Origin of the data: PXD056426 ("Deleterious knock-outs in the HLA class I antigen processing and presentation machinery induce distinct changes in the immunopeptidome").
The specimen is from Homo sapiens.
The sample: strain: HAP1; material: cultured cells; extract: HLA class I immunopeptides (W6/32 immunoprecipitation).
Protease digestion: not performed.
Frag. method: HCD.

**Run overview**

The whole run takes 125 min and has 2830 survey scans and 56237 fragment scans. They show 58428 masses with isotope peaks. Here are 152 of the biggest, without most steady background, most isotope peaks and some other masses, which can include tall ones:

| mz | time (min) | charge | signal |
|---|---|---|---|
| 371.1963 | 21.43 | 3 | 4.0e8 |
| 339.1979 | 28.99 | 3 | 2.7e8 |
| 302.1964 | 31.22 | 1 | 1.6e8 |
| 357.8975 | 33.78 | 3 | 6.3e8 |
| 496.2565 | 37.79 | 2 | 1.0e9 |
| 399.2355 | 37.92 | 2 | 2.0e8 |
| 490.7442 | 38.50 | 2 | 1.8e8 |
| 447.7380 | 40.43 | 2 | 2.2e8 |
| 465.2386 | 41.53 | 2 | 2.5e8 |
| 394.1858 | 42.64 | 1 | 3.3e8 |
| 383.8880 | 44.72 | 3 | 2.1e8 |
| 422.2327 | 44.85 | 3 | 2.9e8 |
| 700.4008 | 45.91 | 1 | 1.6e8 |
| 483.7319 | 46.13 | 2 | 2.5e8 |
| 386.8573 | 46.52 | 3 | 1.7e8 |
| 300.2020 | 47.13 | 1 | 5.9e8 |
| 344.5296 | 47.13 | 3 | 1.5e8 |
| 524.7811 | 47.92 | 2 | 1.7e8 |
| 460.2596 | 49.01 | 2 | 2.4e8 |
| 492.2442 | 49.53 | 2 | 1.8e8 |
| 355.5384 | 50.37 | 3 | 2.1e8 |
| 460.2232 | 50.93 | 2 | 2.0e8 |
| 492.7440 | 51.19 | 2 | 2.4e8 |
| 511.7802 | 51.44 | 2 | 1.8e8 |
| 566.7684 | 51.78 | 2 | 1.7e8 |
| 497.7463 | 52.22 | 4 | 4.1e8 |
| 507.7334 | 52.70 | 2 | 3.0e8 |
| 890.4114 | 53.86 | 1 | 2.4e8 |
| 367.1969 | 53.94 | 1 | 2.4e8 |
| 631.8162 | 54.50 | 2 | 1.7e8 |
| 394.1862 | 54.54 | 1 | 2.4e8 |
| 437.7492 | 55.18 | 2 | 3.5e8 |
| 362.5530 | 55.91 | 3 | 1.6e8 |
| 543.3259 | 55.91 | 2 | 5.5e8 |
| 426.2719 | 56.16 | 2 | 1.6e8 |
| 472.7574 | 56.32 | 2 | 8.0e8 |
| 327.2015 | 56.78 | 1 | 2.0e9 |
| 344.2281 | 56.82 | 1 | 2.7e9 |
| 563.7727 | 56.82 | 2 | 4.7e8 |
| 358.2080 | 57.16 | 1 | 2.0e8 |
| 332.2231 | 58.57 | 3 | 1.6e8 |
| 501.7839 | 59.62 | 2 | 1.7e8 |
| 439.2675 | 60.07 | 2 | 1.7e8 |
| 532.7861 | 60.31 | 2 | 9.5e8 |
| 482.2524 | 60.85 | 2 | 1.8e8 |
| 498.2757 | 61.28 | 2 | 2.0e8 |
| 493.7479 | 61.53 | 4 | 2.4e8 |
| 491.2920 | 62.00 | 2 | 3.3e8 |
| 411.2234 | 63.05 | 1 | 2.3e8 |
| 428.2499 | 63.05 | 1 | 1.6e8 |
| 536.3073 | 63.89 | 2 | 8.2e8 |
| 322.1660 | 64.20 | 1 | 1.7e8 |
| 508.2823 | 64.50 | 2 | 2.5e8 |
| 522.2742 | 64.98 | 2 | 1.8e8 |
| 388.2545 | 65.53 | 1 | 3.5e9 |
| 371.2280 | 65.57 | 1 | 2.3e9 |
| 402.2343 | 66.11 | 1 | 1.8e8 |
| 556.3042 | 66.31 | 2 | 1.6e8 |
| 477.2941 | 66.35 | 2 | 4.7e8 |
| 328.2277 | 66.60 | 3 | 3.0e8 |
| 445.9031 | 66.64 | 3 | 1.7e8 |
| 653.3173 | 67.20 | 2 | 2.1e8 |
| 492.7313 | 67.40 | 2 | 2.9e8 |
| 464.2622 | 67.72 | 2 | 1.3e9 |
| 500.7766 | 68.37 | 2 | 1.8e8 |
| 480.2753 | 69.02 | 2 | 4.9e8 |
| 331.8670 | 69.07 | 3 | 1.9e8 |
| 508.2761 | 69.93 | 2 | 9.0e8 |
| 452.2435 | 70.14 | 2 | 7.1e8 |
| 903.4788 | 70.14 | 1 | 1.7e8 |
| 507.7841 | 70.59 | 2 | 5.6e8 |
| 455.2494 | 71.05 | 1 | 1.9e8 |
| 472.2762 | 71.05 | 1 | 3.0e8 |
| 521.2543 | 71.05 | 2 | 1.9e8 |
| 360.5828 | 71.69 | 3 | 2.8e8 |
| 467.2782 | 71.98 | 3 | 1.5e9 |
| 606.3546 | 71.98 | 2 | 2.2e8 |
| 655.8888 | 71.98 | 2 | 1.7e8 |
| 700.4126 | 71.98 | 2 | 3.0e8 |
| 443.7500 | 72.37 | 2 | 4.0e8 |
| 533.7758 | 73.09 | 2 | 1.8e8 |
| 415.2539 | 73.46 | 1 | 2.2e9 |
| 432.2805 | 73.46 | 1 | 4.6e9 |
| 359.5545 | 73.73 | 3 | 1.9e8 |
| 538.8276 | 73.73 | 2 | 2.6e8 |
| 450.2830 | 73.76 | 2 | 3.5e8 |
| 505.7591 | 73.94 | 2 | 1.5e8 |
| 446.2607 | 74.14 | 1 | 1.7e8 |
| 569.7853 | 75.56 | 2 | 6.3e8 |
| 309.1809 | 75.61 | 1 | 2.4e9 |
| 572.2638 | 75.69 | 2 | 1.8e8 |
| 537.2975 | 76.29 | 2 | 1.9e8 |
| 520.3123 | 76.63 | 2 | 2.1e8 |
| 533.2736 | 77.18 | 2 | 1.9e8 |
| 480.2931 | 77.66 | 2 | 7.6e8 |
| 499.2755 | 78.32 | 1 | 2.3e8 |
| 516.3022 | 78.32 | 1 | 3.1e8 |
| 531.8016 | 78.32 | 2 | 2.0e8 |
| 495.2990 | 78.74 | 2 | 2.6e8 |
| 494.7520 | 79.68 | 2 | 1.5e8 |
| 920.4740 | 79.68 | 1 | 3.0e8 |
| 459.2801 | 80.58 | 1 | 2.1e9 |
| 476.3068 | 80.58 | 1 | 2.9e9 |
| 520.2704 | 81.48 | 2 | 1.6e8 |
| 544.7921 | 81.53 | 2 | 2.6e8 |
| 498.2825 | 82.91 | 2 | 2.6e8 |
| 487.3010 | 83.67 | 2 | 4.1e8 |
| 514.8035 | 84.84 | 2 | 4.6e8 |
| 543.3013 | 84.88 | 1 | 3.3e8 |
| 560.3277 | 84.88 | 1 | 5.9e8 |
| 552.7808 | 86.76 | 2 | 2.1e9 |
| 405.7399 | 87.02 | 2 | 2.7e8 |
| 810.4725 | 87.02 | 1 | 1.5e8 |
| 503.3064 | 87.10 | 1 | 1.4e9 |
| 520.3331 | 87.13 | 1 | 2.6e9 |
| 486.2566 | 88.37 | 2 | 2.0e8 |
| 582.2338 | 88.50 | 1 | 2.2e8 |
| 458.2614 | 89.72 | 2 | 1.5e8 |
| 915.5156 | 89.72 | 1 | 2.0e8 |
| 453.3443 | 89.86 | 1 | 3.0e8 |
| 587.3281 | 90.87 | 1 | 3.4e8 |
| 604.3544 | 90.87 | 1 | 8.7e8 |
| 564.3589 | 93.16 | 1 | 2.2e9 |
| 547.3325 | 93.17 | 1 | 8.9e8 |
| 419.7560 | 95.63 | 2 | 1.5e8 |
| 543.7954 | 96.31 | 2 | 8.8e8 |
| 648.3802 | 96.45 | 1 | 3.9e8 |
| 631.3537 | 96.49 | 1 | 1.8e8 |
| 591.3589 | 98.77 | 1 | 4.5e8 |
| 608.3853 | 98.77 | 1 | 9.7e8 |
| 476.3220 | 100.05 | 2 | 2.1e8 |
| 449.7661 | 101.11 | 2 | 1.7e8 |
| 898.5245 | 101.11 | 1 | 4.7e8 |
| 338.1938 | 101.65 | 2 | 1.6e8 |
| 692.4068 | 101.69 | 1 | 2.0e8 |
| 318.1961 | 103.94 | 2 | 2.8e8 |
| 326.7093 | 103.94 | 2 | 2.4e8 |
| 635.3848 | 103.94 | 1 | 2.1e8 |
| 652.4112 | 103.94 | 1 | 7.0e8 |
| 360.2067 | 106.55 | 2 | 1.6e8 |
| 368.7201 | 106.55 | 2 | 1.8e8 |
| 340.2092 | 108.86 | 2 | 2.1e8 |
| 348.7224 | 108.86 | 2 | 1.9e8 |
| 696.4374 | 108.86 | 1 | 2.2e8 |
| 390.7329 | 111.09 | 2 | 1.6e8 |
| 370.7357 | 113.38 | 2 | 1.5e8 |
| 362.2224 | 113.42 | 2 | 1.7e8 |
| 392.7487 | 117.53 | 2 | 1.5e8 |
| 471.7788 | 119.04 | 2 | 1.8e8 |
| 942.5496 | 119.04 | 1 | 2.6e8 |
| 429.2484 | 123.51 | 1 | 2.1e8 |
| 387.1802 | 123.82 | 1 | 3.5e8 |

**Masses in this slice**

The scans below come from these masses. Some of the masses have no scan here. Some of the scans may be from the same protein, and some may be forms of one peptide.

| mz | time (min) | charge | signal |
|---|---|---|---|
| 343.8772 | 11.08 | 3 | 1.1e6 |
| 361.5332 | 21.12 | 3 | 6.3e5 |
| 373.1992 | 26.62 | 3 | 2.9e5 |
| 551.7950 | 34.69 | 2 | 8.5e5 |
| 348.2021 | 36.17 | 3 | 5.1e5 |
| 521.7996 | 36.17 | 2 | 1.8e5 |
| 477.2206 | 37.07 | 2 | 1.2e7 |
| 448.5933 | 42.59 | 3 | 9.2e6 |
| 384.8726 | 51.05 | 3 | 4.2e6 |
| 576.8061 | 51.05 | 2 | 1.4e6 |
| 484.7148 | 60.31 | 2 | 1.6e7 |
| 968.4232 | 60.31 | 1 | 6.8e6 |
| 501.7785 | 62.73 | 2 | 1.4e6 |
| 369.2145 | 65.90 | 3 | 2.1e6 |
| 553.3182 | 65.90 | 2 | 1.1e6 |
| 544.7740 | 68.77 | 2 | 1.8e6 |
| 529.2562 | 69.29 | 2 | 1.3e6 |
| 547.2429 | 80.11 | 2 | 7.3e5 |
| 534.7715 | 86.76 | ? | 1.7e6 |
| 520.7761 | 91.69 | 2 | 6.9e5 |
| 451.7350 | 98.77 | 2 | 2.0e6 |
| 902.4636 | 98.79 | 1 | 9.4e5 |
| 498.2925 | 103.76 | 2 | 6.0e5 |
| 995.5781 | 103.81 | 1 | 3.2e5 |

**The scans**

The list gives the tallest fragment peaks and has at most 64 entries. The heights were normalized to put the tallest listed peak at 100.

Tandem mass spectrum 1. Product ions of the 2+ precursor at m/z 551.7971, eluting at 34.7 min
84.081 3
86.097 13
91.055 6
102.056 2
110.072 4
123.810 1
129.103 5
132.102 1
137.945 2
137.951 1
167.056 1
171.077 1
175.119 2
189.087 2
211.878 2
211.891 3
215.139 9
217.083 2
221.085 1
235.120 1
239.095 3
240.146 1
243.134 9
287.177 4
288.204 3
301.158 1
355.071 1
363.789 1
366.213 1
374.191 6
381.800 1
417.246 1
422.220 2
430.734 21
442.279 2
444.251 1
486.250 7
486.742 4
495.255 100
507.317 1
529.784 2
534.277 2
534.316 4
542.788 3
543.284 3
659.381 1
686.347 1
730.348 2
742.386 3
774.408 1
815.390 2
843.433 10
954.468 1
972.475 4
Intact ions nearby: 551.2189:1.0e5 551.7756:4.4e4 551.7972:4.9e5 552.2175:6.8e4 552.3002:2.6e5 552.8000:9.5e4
Match: IETGERERL - 99%
Annotated peaks:
L/I immonium 86.097
E immonium 102.056
y(1) 132.102
a(2) 215.139
b(2) 243.134
y(4) 2+ 287.177
y(2) 288.204
y(3) 417.246
y(7)-NH3 2+ 422.220
y(7) 2+ 430.734
b(8) 2+ 486.250
y(8)-NH3 2+ 486.742
y(8) 2+ 495.255
prec-H2O 2+ 542.788
prec-NH3 2+ 543.284
b(6) 686.347
y(6)-NH3 742.386
b(7) 815.390
y(7)-NH3 843.433
b(8)-NH3 954.468
y(8)-NH3 972.475

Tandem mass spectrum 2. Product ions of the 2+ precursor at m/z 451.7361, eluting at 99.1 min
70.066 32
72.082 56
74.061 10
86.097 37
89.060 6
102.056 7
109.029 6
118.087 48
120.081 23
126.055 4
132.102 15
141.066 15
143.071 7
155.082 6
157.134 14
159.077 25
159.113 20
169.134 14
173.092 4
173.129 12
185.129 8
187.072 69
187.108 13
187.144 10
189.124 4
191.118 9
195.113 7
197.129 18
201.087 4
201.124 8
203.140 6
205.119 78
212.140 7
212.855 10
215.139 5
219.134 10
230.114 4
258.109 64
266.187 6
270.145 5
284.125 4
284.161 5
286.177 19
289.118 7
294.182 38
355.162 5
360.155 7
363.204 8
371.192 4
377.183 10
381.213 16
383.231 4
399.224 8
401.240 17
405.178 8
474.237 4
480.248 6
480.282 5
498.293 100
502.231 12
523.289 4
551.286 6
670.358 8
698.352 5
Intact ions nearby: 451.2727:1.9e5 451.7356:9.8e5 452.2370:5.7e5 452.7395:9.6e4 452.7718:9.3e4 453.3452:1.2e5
Match: GEAFPPVSV - 99%
Annotated peaks:
P immonium 70.066
V immonium 72.082
E immonium 102.056
y(1) 118.087
F immonium 120.081
a(2) 159.077
internal PV-CO 169.134
internal EA-CO 173.092
b(2) 187.072
y(2)-H2O 187.108
internal PP 195.113
internal PV 197.129
internal EA 201.087
y(2) 205.119
a(3) 230.114
b(3) 258.109
internal PVS 284.161
y(3)-H2O 286.177
internal PPV 294.182
a(4) 377.183
internal PPVS 381.213
y(4)-H2O 383.231
y(4) 401.240
b(4) 405.178
a(5) 474.237
y(5)-H2O 480.282
y(5) 498.293
b(5) 502.231
a(7) 670.358
b(7) 698.352

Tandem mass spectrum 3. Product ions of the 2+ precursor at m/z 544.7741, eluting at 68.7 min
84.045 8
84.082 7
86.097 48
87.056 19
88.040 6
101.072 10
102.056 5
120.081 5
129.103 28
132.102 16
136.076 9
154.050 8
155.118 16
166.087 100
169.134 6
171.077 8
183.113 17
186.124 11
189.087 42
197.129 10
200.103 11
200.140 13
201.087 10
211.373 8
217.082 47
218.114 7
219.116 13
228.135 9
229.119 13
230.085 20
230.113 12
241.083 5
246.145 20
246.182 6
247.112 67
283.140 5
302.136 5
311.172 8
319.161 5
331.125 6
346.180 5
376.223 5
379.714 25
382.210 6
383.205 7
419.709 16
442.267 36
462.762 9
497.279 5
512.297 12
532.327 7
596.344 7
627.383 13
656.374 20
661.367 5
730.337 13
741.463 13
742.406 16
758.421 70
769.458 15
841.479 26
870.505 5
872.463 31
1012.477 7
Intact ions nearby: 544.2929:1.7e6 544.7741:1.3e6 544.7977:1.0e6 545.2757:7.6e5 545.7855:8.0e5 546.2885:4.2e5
Match: SENPERPFL - 99%
Annotated peaks:
E-H2O immonium 84.045
L/I immonium 86.097
N immonium 87.056
E immonium 102.056
F immonium 120.081
y(1) 132.102
a(2) 189.087
b(2) 217.082
b(3) 331.125
y(3) 376.223
y(6) 2+ 379.714
internal PER 383.205
y(4) 532.327
y(5) 661.367
y(6) 758.421
y(7) 872.463

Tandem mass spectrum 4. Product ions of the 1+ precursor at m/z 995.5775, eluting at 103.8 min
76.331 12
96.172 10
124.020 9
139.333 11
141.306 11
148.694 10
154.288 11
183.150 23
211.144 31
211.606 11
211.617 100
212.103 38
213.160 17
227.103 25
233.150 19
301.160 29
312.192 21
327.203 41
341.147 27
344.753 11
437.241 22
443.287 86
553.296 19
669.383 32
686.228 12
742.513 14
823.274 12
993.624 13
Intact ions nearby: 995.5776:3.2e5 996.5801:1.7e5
Match: VINPEPITL - 99%
Annotated peaks:
b(2) 213.160
y(2) 233.150
internal PIT 312.192
b(3) 327.203
internal NPE 341.147
internal PEPI 437.241
y(4) 443.287
b(5) 553.296
y(6) 669.383

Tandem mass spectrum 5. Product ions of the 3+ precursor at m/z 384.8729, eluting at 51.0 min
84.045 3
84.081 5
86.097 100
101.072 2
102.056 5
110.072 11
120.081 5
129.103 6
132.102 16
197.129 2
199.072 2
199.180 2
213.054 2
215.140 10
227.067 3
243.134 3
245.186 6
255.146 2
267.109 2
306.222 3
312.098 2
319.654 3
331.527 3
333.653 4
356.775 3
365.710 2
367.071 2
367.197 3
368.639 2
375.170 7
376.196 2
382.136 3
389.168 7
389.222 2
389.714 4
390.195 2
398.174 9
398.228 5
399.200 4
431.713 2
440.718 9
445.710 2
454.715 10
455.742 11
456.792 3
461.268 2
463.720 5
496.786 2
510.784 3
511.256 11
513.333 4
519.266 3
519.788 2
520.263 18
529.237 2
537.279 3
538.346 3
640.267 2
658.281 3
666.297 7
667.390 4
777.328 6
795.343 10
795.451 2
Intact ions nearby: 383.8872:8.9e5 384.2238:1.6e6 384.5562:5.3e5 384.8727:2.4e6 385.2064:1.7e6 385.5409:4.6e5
Match: LEDQERHLL - 99%
Annotated peaks:
E-H2O immonium 84.045
L/I immonium 86.097
Q immonium 101.072
E immonium 102.056
H immonium 110.072
y(1) 132.102
a(2) 215.140
b(2) 243.134
y(2) 245.186
y(6)-H2O 2+ 389.222
y(6)-NH3 2+ 389.714
y(6) 2+ 398.228
b(7)-H2O 2+ 445.710
b(7) 2+ 454.715
y(7) 2+ 455.742
b(8) 2+ 511.256
y(8) 2+ 520.263
internal DQER 529.237
y(4) 538.346
y(5) 667.390
y(6) 795.451

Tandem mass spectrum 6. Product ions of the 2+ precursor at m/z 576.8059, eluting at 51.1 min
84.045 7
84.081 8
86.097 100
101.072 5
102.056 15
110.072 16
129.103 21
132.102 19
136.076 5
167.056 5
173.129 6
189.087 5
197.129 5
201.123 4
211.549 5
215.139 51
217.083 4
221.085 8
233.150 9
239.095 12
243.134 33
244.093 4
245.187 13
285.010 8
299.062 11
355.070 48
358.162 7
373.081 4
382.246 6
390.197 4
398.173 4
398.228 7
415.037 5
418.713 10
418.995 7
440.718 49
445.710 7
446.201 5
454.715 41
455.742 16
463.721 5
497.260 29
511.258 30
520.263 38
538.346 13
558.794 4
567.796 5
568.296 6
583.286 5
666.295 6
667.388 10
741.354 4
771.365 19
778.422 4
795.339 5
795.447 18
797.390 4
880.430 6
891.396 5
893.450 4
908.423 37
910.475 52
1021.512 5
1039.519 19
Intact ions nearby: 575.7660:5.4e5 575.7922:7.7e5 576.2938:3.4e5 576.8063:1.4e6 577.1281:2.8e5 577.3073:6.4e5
The same neutral mass as scan 5, at another charge and at about the same time. The peaks in common include scan 5's y(1), y(2), y(4), y(5), y(6), y(6) 2+, y(7) 2+ and y(8) 2+.
Match: LEDQERHLL - 99%
Annotated peaks:
E-H2O immonium 84.045
L/I immonium 86.097
Q immonium 101.072
E immonium 102.056
H immonium 110.072
y(1) 132.102
a(2) 215.139
b(2) 243.134
internal DQ 244.093
y(2) 245.187
b(3) 358.162
y(3) 382.246
y(6) 2+ 398.228
b(7)-H2O 2+ 445.710
b(7)-NH3 2+ 446.201
b(7) 2+ 454.715
y(7) 2+ 455.742
b(8) 2+ 511.258
y(8) 2+ 520.263
y(4) 538.346
prec-H2O 2+ 567.796
prec-NH3 2+ 568.296
y(5) 667.388
b(6) 771.365
y(6)-NH3 778.422
y(6) 795.447
a(7) 880.430
b(7)-NH3 891.396
y(7)-NH3 893.450
b(7) 908.423
y(7) 910.475
b(8) 1021.512
y(8) 1039.519

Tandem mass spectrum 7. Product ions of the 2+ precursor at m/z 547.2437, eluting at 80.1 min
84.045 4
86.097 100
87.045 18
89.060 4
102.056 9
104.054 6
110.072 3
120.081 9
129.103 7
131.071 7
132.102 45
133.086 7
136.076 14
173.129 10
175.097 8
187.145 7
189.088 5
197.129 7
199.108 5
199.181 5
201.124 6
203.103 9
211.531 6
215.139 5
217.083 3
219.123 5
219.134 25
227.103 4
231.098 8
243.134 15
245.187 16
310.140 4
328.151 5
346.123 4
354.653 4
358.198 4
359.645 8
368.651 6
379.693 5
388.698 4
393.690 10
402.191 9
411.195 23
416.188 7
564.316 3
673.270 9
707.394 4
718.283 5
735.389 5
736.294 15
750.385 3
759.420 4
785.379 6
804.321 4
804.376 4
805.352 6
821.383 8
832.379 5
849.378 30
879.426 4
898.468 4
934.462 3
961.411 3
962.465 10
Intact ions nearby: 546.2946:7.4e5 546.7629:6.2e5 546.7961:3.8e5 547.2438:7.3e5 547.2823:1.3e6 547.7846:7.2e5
Match: TEDPTEMASL - 90%
Annotated peaks:
E-H2O immonium 84.045
L/I immonium 86.097
E immonium 102.056
M immonium 104.054
y(1) 132.102
y(2)-H2O 201.124
a(2) 203.103
y(2) 219.134
b(2) 231.098
internal PTE-H2O 310.140
internal PTE 328.151
b(3) 346.123
b(6) 673.270

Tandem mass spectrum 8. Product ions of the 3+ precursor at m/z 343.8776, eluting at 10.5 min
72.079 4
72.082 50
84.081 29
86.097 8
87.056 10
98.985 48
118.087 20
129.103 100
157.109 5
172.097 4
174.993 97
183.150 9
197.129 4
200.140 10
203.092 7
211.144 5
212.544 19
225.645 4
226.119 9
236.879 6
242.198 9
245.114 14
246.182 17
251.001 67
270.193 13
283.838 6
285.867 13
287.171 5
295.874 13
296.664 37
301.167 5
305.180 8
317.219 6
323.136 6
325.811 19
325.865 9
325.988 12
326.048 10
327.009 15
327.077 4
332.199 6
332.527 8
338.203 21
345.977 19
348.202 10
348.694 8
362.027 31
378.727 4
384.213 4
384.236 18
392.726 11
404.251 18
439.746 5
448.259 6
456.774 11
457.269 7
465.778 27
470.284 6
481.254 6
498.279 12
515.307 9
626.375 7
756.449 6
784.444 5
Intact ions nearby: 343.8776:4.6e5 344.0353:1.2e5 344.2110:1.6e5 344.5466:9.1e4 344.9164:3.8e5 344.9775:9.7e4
Match: RLNNKSAKV - 99%
Annotated peaks:
V immonium 72.082
K-NH3 immonium 84.081
L/I immonium 86.097
N immonium 87.056
y(1) 118.087
a(2) 242.198
y(2) 246.182
b(2) 270.193
internal KSA 287.171
b(5)-NH3 2+ 305.180
y(3) 317.219
prec-NH3 3+ 338.203
b(6)-H2O 2+ 348.202
b(6)-NH3 2+ 348.694
b(7)-NH3 2+ 384.213
b(3) 384.236
b(7) 2+ 392.726
y(4) 404.251
b(8)-NH3 2+ 448.259
b(8) 2+ 456.774
a(4) 470.284
b(4)-NH3 481.254
b(4) 498.279
b(5) 626.375
a(7) 756.449
b(7) 784.444

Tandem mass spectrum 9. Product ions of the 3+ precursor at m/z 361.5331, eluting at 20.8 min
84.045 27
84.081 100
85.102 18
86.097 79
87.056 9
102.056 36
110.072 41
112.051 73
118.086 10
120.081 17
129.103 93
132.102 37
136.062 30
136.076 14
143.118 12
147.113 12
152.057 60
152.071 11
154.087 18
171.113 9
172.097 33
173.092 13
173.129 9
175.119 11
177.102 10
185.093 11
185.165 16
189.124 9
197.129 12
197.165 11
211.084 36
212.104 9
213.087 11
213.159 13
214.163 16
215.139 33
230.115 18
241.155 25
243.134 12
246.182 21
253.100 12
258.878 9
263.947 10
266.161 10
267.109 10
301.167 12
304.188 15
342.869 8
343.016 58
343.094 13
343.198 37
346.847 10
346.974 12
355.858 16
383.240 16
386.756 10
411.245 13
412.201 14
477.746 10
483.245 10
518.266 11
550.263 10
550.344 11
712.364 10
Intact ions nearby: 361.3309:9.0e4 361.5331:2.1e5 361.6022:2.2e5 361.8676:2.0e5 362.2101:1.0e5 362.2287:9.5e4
Match: KLEEAEHKV - 99%
Annotated peaks:
E-H2O immonium 84.045
K-NH3 immonium 84.081
L/I immonium 86.097
E immonium 102.056
H immonium 110.072
y(1) 118.086
y(2) 246.182
prec-NH3 3+ 355.858
y(3) 383.240
y(7)-H2O 2+ 412.201
y(8) 2+ 477.746
b(4)-NH3 483.245
y(6) 712.364

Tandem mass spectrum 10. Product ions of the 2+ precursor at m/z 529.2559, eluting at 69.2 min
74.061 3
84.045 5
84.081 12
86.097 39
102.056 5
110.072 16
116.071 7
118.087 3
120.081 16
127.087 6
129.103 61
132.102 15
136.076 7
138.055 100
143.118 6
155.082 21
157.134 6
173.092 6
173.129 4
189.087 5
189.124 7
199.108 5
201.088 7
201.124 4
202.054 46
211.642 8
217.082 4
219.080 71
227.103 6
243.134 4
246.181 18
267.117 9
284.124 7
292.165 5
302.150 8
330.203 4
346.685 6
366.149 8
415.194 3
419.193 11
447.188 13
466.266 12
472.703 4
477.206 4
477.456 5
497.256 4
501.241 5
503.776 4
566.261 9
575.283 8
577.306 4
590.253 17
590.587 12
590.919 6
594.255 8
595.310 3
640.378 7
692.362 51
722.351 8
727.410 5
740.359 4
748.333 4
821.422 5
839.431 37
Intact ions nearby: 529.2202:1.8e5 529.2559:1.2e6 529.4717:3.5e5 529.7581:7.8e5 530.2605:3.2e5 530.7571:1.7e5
Match: AM[Oxidation]FPEGYKV - 99%
Annotated peaks:
E-H2O immonium 84.045
K-NH3 immonium 84.081
E immonium 102.056
y(1) 118.087
F immonium 120.081
Y immonium 136.076
b(2)-CH4SO 155.082
b(2) 219.080
y(2) 246.181
internal PEG 284.124
b(3)-CH4SO 302.150
y(6) 2+ 346.685
b(3) 366.149
internal PEGY 447.188
y(4) 466.266
prec-CH4SO 2+ 497.256
internal PEGYK 575.283
y(5) 595.310
y(6) 692.362
b(7)-CH4SO 748.333
y(7)-H2O 821.422
y(7) 839.431

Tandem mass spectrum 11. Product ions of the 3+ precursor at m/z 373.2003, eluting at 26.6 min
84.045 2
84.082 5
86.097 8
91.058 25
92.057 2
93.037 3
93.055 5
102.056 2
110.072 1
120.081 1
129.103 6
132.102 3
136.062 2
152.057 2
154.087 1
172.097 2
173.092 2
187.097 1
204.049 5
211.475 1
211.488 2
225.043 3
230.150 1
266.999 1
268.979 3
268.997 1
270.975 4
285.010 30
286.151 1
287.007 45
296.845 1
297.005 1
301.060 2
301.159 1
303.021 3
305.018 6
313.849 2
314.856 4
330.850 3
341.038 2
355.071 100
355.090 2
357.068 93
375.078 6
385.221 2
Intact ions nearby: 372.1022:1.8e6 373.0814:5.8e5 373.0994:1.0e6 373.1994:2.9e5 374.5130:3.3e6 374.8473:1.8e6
Match: REVKEENTL - 80%
Annotated peaks:
E-H2O immonium 84.045
K-NH3 immonium 84.082
L/I immonium 86.097
E immonium 102.056
y(1) 132.102
b(2) 286.151
b(3) 385.221

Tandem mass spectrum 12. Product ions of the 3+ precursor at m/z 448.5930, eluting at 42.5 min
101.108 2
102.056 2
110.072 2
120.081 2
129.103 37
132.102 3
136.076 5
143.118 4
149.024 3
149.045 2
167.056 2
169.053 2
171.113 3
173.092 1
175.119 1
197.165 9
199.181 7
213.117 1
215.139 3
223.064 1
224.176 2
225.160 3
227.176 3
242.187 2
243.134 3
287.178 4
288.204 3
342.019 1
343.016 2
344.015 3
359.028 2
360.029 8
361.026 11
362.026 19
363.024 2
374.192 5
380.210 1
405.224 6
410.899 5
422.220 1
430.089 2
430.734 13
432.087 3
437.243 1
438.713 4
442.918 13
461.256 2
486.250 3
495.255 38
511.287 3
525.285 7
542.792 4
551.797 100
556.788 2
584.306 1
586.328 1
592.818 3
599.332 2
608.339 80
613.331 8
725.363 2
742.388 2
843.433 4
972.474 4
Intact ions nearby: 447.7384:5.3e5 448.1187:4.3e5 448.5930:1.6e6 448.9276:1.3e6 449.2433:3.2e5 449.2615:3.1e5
Compared with scan 1, this peptide measures about 241.18 Da heavier. Shared peaks include scan 1's y(1), y(2), y(4) 2+, y(7) 2+ and y(8) 2+.
Match: KLIETGERERL - 99%
Annotated peaks:
a(1) 101.108
E immonium 102.056
y(1) 132.102
internal LI-CO 199.181
internal IE-CO 215.139
b(2)-H2O 224.176
b(2)-NH3 225.160
internal LI 227.176
b(2) 242.187
internal IE 243.134
y(4) 2+ 287.178
y(2) 288.204
y(6) 2+ 380.210
y(7)-NH3 2+ 422.220
y(7) 2+ 430.734
prec-NH3 3+ 442.918
y(8)-H2O 2+ 486.250
y(8) 2+ 495.255
y(9)-H2O 2+ 542.792
y(9) 2+ 551.797
y(10)-H2O 2+ 599.332
y(10) 2+ 608.339
y(6)-NH3 742.388
y(7)-NH3 843.433
y(8)-NH3 972.474

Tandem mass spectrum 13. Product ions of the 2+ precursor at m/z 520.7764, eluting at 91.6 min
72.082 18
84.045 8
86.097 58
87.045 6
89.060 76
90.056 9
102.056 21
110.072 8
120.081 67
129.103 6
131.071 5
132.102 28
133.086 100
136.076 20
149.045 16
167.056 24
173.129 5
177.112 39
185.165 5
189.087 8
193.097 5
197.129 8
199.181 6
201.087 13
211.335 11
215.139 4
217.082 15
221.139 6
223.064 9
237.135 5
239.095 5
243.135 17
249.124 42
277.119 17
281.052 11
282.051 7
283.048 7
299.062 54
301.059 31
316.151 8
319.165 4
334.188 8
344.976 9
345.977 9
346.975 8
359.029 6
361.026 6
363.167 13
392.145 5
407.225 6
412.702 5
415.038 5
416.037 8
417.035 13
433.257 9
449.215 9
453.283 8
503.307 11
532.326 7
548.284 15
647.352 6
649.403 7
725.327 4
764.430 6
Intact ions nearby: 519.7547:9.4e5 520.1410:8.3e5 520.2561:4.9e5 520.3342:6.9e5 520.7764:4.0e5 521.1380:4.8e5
Match: FEDPVHVVV - 99%
Annotated peaks:
V immonium 72.082
E-H2O immonium 84.045
E immonium 102.056
H immonium 110.072
F immonium 120.081
a(2) 249.124
b(2) 277.119
internal PVH 334.188
b(6) 2+ 363.167
b(3) 392.145
b(7) 2+ 412.702
internal PVHV 433.257
internal DPVH 449.215
y(4) 453.283
internal PVHVV 532.326
y(6) 649.403
b(6) 725.327
y(7) 764.430

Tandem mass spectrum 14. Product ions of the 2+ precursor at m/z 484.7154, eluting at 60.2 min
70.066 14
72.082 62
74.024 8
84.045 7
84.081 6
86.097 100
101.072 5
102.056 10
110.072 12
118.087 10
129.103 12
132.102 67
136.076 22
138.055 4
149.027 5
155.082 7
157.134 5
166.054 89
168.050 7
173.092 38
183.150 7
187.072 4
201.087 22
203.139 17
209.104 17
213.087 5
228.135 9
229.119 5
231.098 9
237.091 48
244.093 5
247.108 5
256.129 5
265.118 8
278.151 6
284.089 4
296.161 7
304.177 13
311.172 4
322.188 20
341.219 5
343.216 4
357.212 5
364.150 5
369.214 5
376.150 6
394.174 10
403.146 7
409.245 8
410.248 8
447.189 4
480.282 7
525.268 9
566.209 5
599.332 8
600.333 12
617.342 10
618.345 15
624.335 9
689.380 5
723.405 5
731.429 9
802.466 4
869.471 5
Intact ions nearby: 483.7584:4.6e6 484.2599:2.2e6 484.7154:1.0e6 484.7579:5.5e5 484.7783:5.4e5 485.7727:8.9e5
Match: AEYTEGDAL - 90%
Annotated peaks:
E-H2O immonium 84.045
L/I immonium 86.097
E immonium 102.056
y(1) 132.102
Y immonium 136.076
a(2) 173.092
b(2) 201.087
y(2) 203.139
internal GDA 244.093
b(3) 364.150
internal TEGD 403.146
b(4)-H2O 447.189

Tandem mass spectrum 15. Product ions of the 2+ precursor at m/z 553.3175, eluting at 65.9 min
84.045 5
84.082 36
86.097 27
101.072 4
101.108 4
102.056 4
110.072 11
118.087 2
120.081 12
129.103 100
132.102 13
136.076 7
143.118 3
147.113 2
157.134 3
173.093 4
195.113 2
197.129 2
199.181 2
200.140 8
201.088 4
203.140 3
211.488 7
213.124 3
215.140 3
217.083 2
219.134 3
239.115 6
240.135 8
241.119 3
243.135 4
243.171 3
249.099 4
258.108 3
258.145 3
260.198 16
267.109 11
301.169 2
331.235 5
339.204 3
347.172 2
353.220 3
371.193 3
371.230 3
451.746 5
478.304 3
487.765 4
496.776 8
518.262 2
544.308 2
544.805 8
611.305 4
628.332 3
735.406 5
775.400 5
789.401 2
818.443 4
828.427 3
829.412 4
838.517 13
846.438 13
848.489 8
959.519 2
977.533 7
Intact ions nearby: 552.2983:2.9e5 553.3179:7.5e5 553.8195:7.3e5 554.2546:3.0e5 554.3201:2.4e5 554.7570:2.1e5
Match: KELEQFAKL - 99%
Annotated peaks:
E-H2O immonium 84.045
K-NH3 immonium 84.082
L/I immonium 86.097
Q immonium 101.072
a(1) 101.108
E immonium 102.056
F immonium 120.081
y(1) 132.102
b(2)-H2O 240.135
b(2)-NH3 241.119
y(2)-NH3 243.171
b(2) 258.145
y(2) 260.198
y(3) 331.235
internal QFA 347.172
b(3)-H2O 353.220
internal LEQ 371.193
b(3) 371.230
y(4) 478.304
b(8) 2+ 487.765
internal LEQF 518.262
prec-H2O 2+ 544.308
prec-NH3 2+ 544.805
b(5)-NH3 611.305
b(5) 628.332
y(6) 735.406
b(6) 775.400
a(7) 818.443
b(7)-H2O 828.427
b(7)-NH3 829.412
b(7) 846.438
y(7) 848.489
y(8)-H2O 959.519
y(8) 977.533

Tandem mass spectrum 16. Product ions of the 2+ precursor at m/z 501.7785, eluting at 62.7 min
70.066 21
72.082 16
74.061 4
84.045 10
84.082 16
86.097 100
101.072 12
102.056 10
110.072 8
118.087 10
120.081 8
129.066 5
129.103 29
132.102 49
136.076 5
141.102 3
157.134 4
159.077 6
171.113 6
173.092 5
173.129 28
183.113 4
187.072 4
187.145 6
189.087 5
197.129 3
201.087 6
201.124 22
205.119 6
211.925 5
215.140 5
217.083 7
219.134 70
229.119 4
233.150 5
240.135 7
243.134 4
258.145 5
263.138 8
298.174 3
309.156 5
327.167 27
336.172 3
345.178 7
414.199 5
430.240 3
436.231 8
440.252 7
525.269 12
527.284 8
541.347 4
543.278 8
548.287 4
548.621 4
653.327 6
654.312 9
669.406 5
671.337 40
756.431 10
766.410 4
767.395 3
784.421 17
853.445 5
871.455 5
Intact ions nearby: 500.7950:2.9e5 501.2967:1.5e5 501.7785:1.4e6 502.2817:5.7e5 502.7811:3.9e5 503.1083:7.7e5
Match: KESPTQISI - 99%
Annotated peaks:
P immonium 70.066
T immonium 74.061
E-H2O immonium 84.045
K-NH3 immonium 84.082
L/I immonium 86.097
Q immonium 101.072
E immonium 102.056
y(1) 132.102
internal ES-CO 189.087
y(2)-H2O 201.124
internal ES 217.083
y(2) 219.134
b(2)-H2O 240.135
b(2) 258.145
b(5)-H2O 2+ 263.138
b(3)-H2O 327.167
b(6) 2+ 336.172
b(3) 345.178
internal SPTQ 414.199
b(8) 2+ 436.231
internal PTQI 440.252
b(5)-H2O 525.269
internal PTQIS 527.284
b(5) 543.278
b(6)-H2O 653.327
b(6)-NH3 654.312
b(6) 671.337
a(7) 756.431
b(7)-H2O 766.410
b(7)-NH3 767.395
b(7) 784.421
b(8)-H2O 853.445
b(8) 871.455

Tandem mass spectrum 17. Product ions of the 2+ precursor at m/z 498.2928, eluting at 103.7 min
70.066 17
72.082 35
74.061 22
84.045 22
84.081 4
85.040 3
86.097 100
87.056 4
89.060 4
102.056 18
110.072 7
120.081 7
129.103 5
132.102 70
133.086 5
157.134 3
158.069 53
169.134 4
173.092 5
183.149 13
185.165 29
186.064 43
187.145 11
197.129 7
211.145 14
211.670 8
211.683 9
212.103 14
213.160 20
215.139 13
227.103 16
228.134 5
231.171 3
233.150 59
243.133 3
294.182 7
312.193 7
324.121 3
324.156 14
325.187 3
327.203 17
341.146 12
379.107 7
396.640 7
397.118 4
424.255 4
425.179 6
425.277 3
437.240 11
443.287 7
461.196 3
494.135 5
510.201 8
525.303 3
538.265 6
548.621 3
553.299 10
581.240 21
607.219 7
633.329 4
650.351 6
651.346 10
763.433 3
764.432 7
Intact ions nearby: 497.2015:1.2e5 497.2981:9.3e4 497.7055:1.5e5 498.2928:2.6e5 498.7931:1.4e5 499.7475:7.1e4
Same neutral mass as scan 4, in a different charge state and at about the same time. The peaks in common include scan 4's b(2), b(3), b(5), y(2) and y(4).
Match: VINPEPITL - 99%
Annotated peaks:
P immonium 70.066
V immonium 72.082
T immonium 74.061
E-H2O immonium 84.045
L/I immonium 86.097
N immonium 87.056
E immonium 102.056
y(1) 132.102
internal PI-CO 183.149
a(2) 185.165
internal PI 211.145
internal NP 212.103
b(2) 213.160
y(2)-H2O 215.139
internal PE 227.103
internal IN 228.134
y(2) 233.150
internal PIT-H2O 294.182
internal PIT 312.193
internal PEP 324.156
internal INP 325.187
b(3) 327.203
internal NPE 341.146
b(4) 424.255
y(4)-H2O 425.277
internal PEPI 437.240
y(4) 443.287
a(5) 525.303
b(5) 553.299
b(6)-NH3 633.329
b(6) 650.351
b(7) 763.433

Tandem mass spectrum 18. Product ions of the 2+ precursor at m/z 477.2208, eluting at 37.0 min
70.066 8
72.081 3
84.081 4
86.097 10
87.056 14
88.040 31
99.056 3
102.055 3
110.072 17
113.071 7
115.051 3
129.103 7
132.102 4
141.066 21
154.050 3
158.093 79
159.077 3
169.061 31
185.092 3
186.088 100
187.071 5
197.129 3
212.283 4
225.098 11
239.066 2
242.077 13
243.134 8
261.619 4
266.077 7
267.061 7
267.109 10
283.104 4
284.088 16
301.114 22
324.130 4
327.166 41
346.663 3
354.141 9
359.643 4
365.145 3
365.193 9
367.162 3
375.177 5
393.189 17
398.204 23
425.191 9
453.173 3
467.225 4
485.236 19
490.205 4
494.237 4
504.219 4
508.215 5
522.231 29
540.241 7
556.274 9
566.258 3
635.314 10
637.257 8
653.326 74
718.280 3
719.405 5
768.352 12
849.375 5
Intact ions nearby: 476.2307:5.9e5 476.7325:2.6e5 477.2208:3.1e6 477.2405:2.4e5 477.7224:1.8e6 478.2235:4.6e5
Match: NADPASHEI - 99%
Annotated peaks:
P immonium 70.066
L/I immonium 86.097
a(1) 87.056
D immonium 88.040
E immonium 102.055
H immonium 110.072
y(1) 132.102
internal AS-H2O 141.066
a(2) 158.093
internal AS 159.077
b(2)-NH3 169.061
b(2) 186.088
internal AD 187.071
internal SH 225.098
y(2)-H2O 243.134
internal HE 267.109
b(3)-H2O 283.104
b(3)-NH3 284.088
b(3) 301.114
y(6) 2+ 327.166
internal SHE 354.141
internal PASH 393.189
y(3) 398.204
y(4)-H2O 467.225
y(4) 485.236
internal PASHE 522.231
y(5) 556.274
y(6)-H2O 635.314
y(6) 653.326
y(7) 768.352

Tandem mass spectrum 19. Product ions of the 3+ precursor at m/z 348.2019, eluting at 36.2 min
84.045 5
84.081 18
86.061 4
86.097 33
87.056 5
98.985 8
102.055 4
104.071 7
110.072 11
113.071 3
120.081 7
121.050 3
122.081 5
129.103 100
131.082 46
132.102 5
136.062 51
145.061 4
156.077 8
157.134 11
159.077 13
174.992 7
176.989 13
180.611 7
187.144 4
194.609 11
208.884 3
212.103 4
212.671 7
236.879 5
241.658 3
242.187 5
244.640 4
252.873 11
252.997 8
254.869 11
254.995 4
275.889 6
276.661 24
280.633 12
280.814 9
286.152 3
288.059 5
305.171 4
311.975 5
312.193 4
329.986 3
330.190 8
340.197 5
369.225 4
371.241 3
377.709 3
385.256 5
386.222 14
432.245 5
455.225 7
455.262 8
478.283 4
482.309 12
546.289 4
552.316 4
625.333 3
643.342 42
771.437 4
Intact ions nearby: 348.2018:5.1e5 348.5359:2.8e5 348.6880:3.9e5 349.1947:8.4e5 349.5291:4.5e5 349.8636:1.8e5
Match: SAIKPNKDGL - 99%
Annotated peaks:
K-NH3 immonium 84.081
L/I immonium 86.097
N immonium 87.056
a(2) 131.082
y(1) 132.102
b(2) 159.077
internal KPN 340.197
y(7)-NH3 2+ 377.709
y(7) 2+ 386.222
y(4) 432.245
internal PNKD 455.225
y(9) 2+ 478.283
y(5) 546.289
y(6)-H2O 625.333
y(6) 643.342
y(7) 771.437

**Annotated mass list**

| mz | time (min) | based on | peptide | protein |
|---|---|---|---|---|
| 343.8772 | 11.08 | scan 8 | RLNNKSAKV | SF3B1 |
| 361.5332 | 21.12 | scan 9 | KLEEAEHKV | CUX1 |
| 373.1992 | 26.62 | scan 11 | REVKEENTL (uncertain) | TRPC1, if the peptide is right |
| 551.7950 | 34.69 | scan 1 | IETGERERL | ENY2 |
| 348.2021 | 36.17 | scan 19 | SAIKPNKDGL | MIS18BP1 |
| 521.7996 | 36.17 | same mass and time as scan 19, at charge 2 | SAIKPNKDGL | MIS18BP1 |
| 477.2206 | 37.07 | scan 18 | NADPASHEI | SMPD4 |
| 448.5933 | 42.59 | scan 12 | KLIETGERERL | ENY2 |
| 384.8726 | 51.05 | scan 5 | LEDQERHLL | SF3B1 |
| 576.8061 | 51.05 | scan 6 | LEDQERHLL | SF3B1 |
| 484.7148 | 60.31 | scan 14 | AEYTEGDAL | POLR2L |
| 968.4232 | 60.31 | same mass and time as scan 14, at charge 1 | AEYTEGDAL | POLR2L |
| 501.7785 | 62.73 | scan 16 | KESPTQISI | TASOR2 |
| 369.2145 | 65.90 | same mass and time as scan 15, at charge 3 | KELEQFAKL | POU5F1 (or a close relative) |
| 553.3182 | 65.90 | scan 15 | KELEQFAKL | POU5F1 (or a close relative) |
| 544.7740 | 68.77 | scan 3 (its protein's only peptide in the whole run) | SENPERPFL | CCNT1 (rests on one peptide) |
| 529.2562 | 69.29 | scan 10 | AM[Oxidation]FPEGYKV | SF3B1 |
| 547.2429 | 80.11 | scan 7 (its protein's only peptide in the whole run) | TEDPTEMASL | FAM174C (rests on one peptide) |
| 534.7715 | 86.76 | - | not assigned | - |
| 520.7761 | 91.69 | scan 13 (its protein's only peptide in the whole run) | FEDPVHVVV | SEC61A2 (rests on one peptide) |
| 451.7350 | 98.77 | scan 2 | GEAFPPVSV | POU5F1 |
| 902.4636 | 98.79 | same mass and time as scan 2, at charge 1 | GEAFPPVSV | POU5F1 |
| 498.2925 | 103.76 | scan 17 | VINPEPITL | TASOR2 |
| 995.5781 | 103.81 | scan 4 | VINPEPITL | TASOR2 |

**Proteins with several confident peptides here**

- Scans 1 and 12: 2 peptides of Transcription and mRNA export factor ENY2 (ENY2, Q9NPA8). These scans cover residues 19-29 of its 101 residues.
- Scans 2 and 15: 2 peptides of POU domain, class 5, transcription factor 1 (POU5F1, Q01860). These scans cover residues 144-152 and 342-350 of its 360 residues. 1 of the peptides could also come from a close relative.
- Scans 4, 16 and 17: 2 peptides of Protein TASOR 2 (TASOR2, Q5VWN6). These scans cover residues 1046-1054 and 2007-2015 of its 2430 residues.
- Scans 5, 6, 8 and 10: 3 peptides of Splicing factor 3B subunit 1 (SF3B1, O75533). These scans cover residues 406-414, 544-552 and 939-947 of its 1304 residues.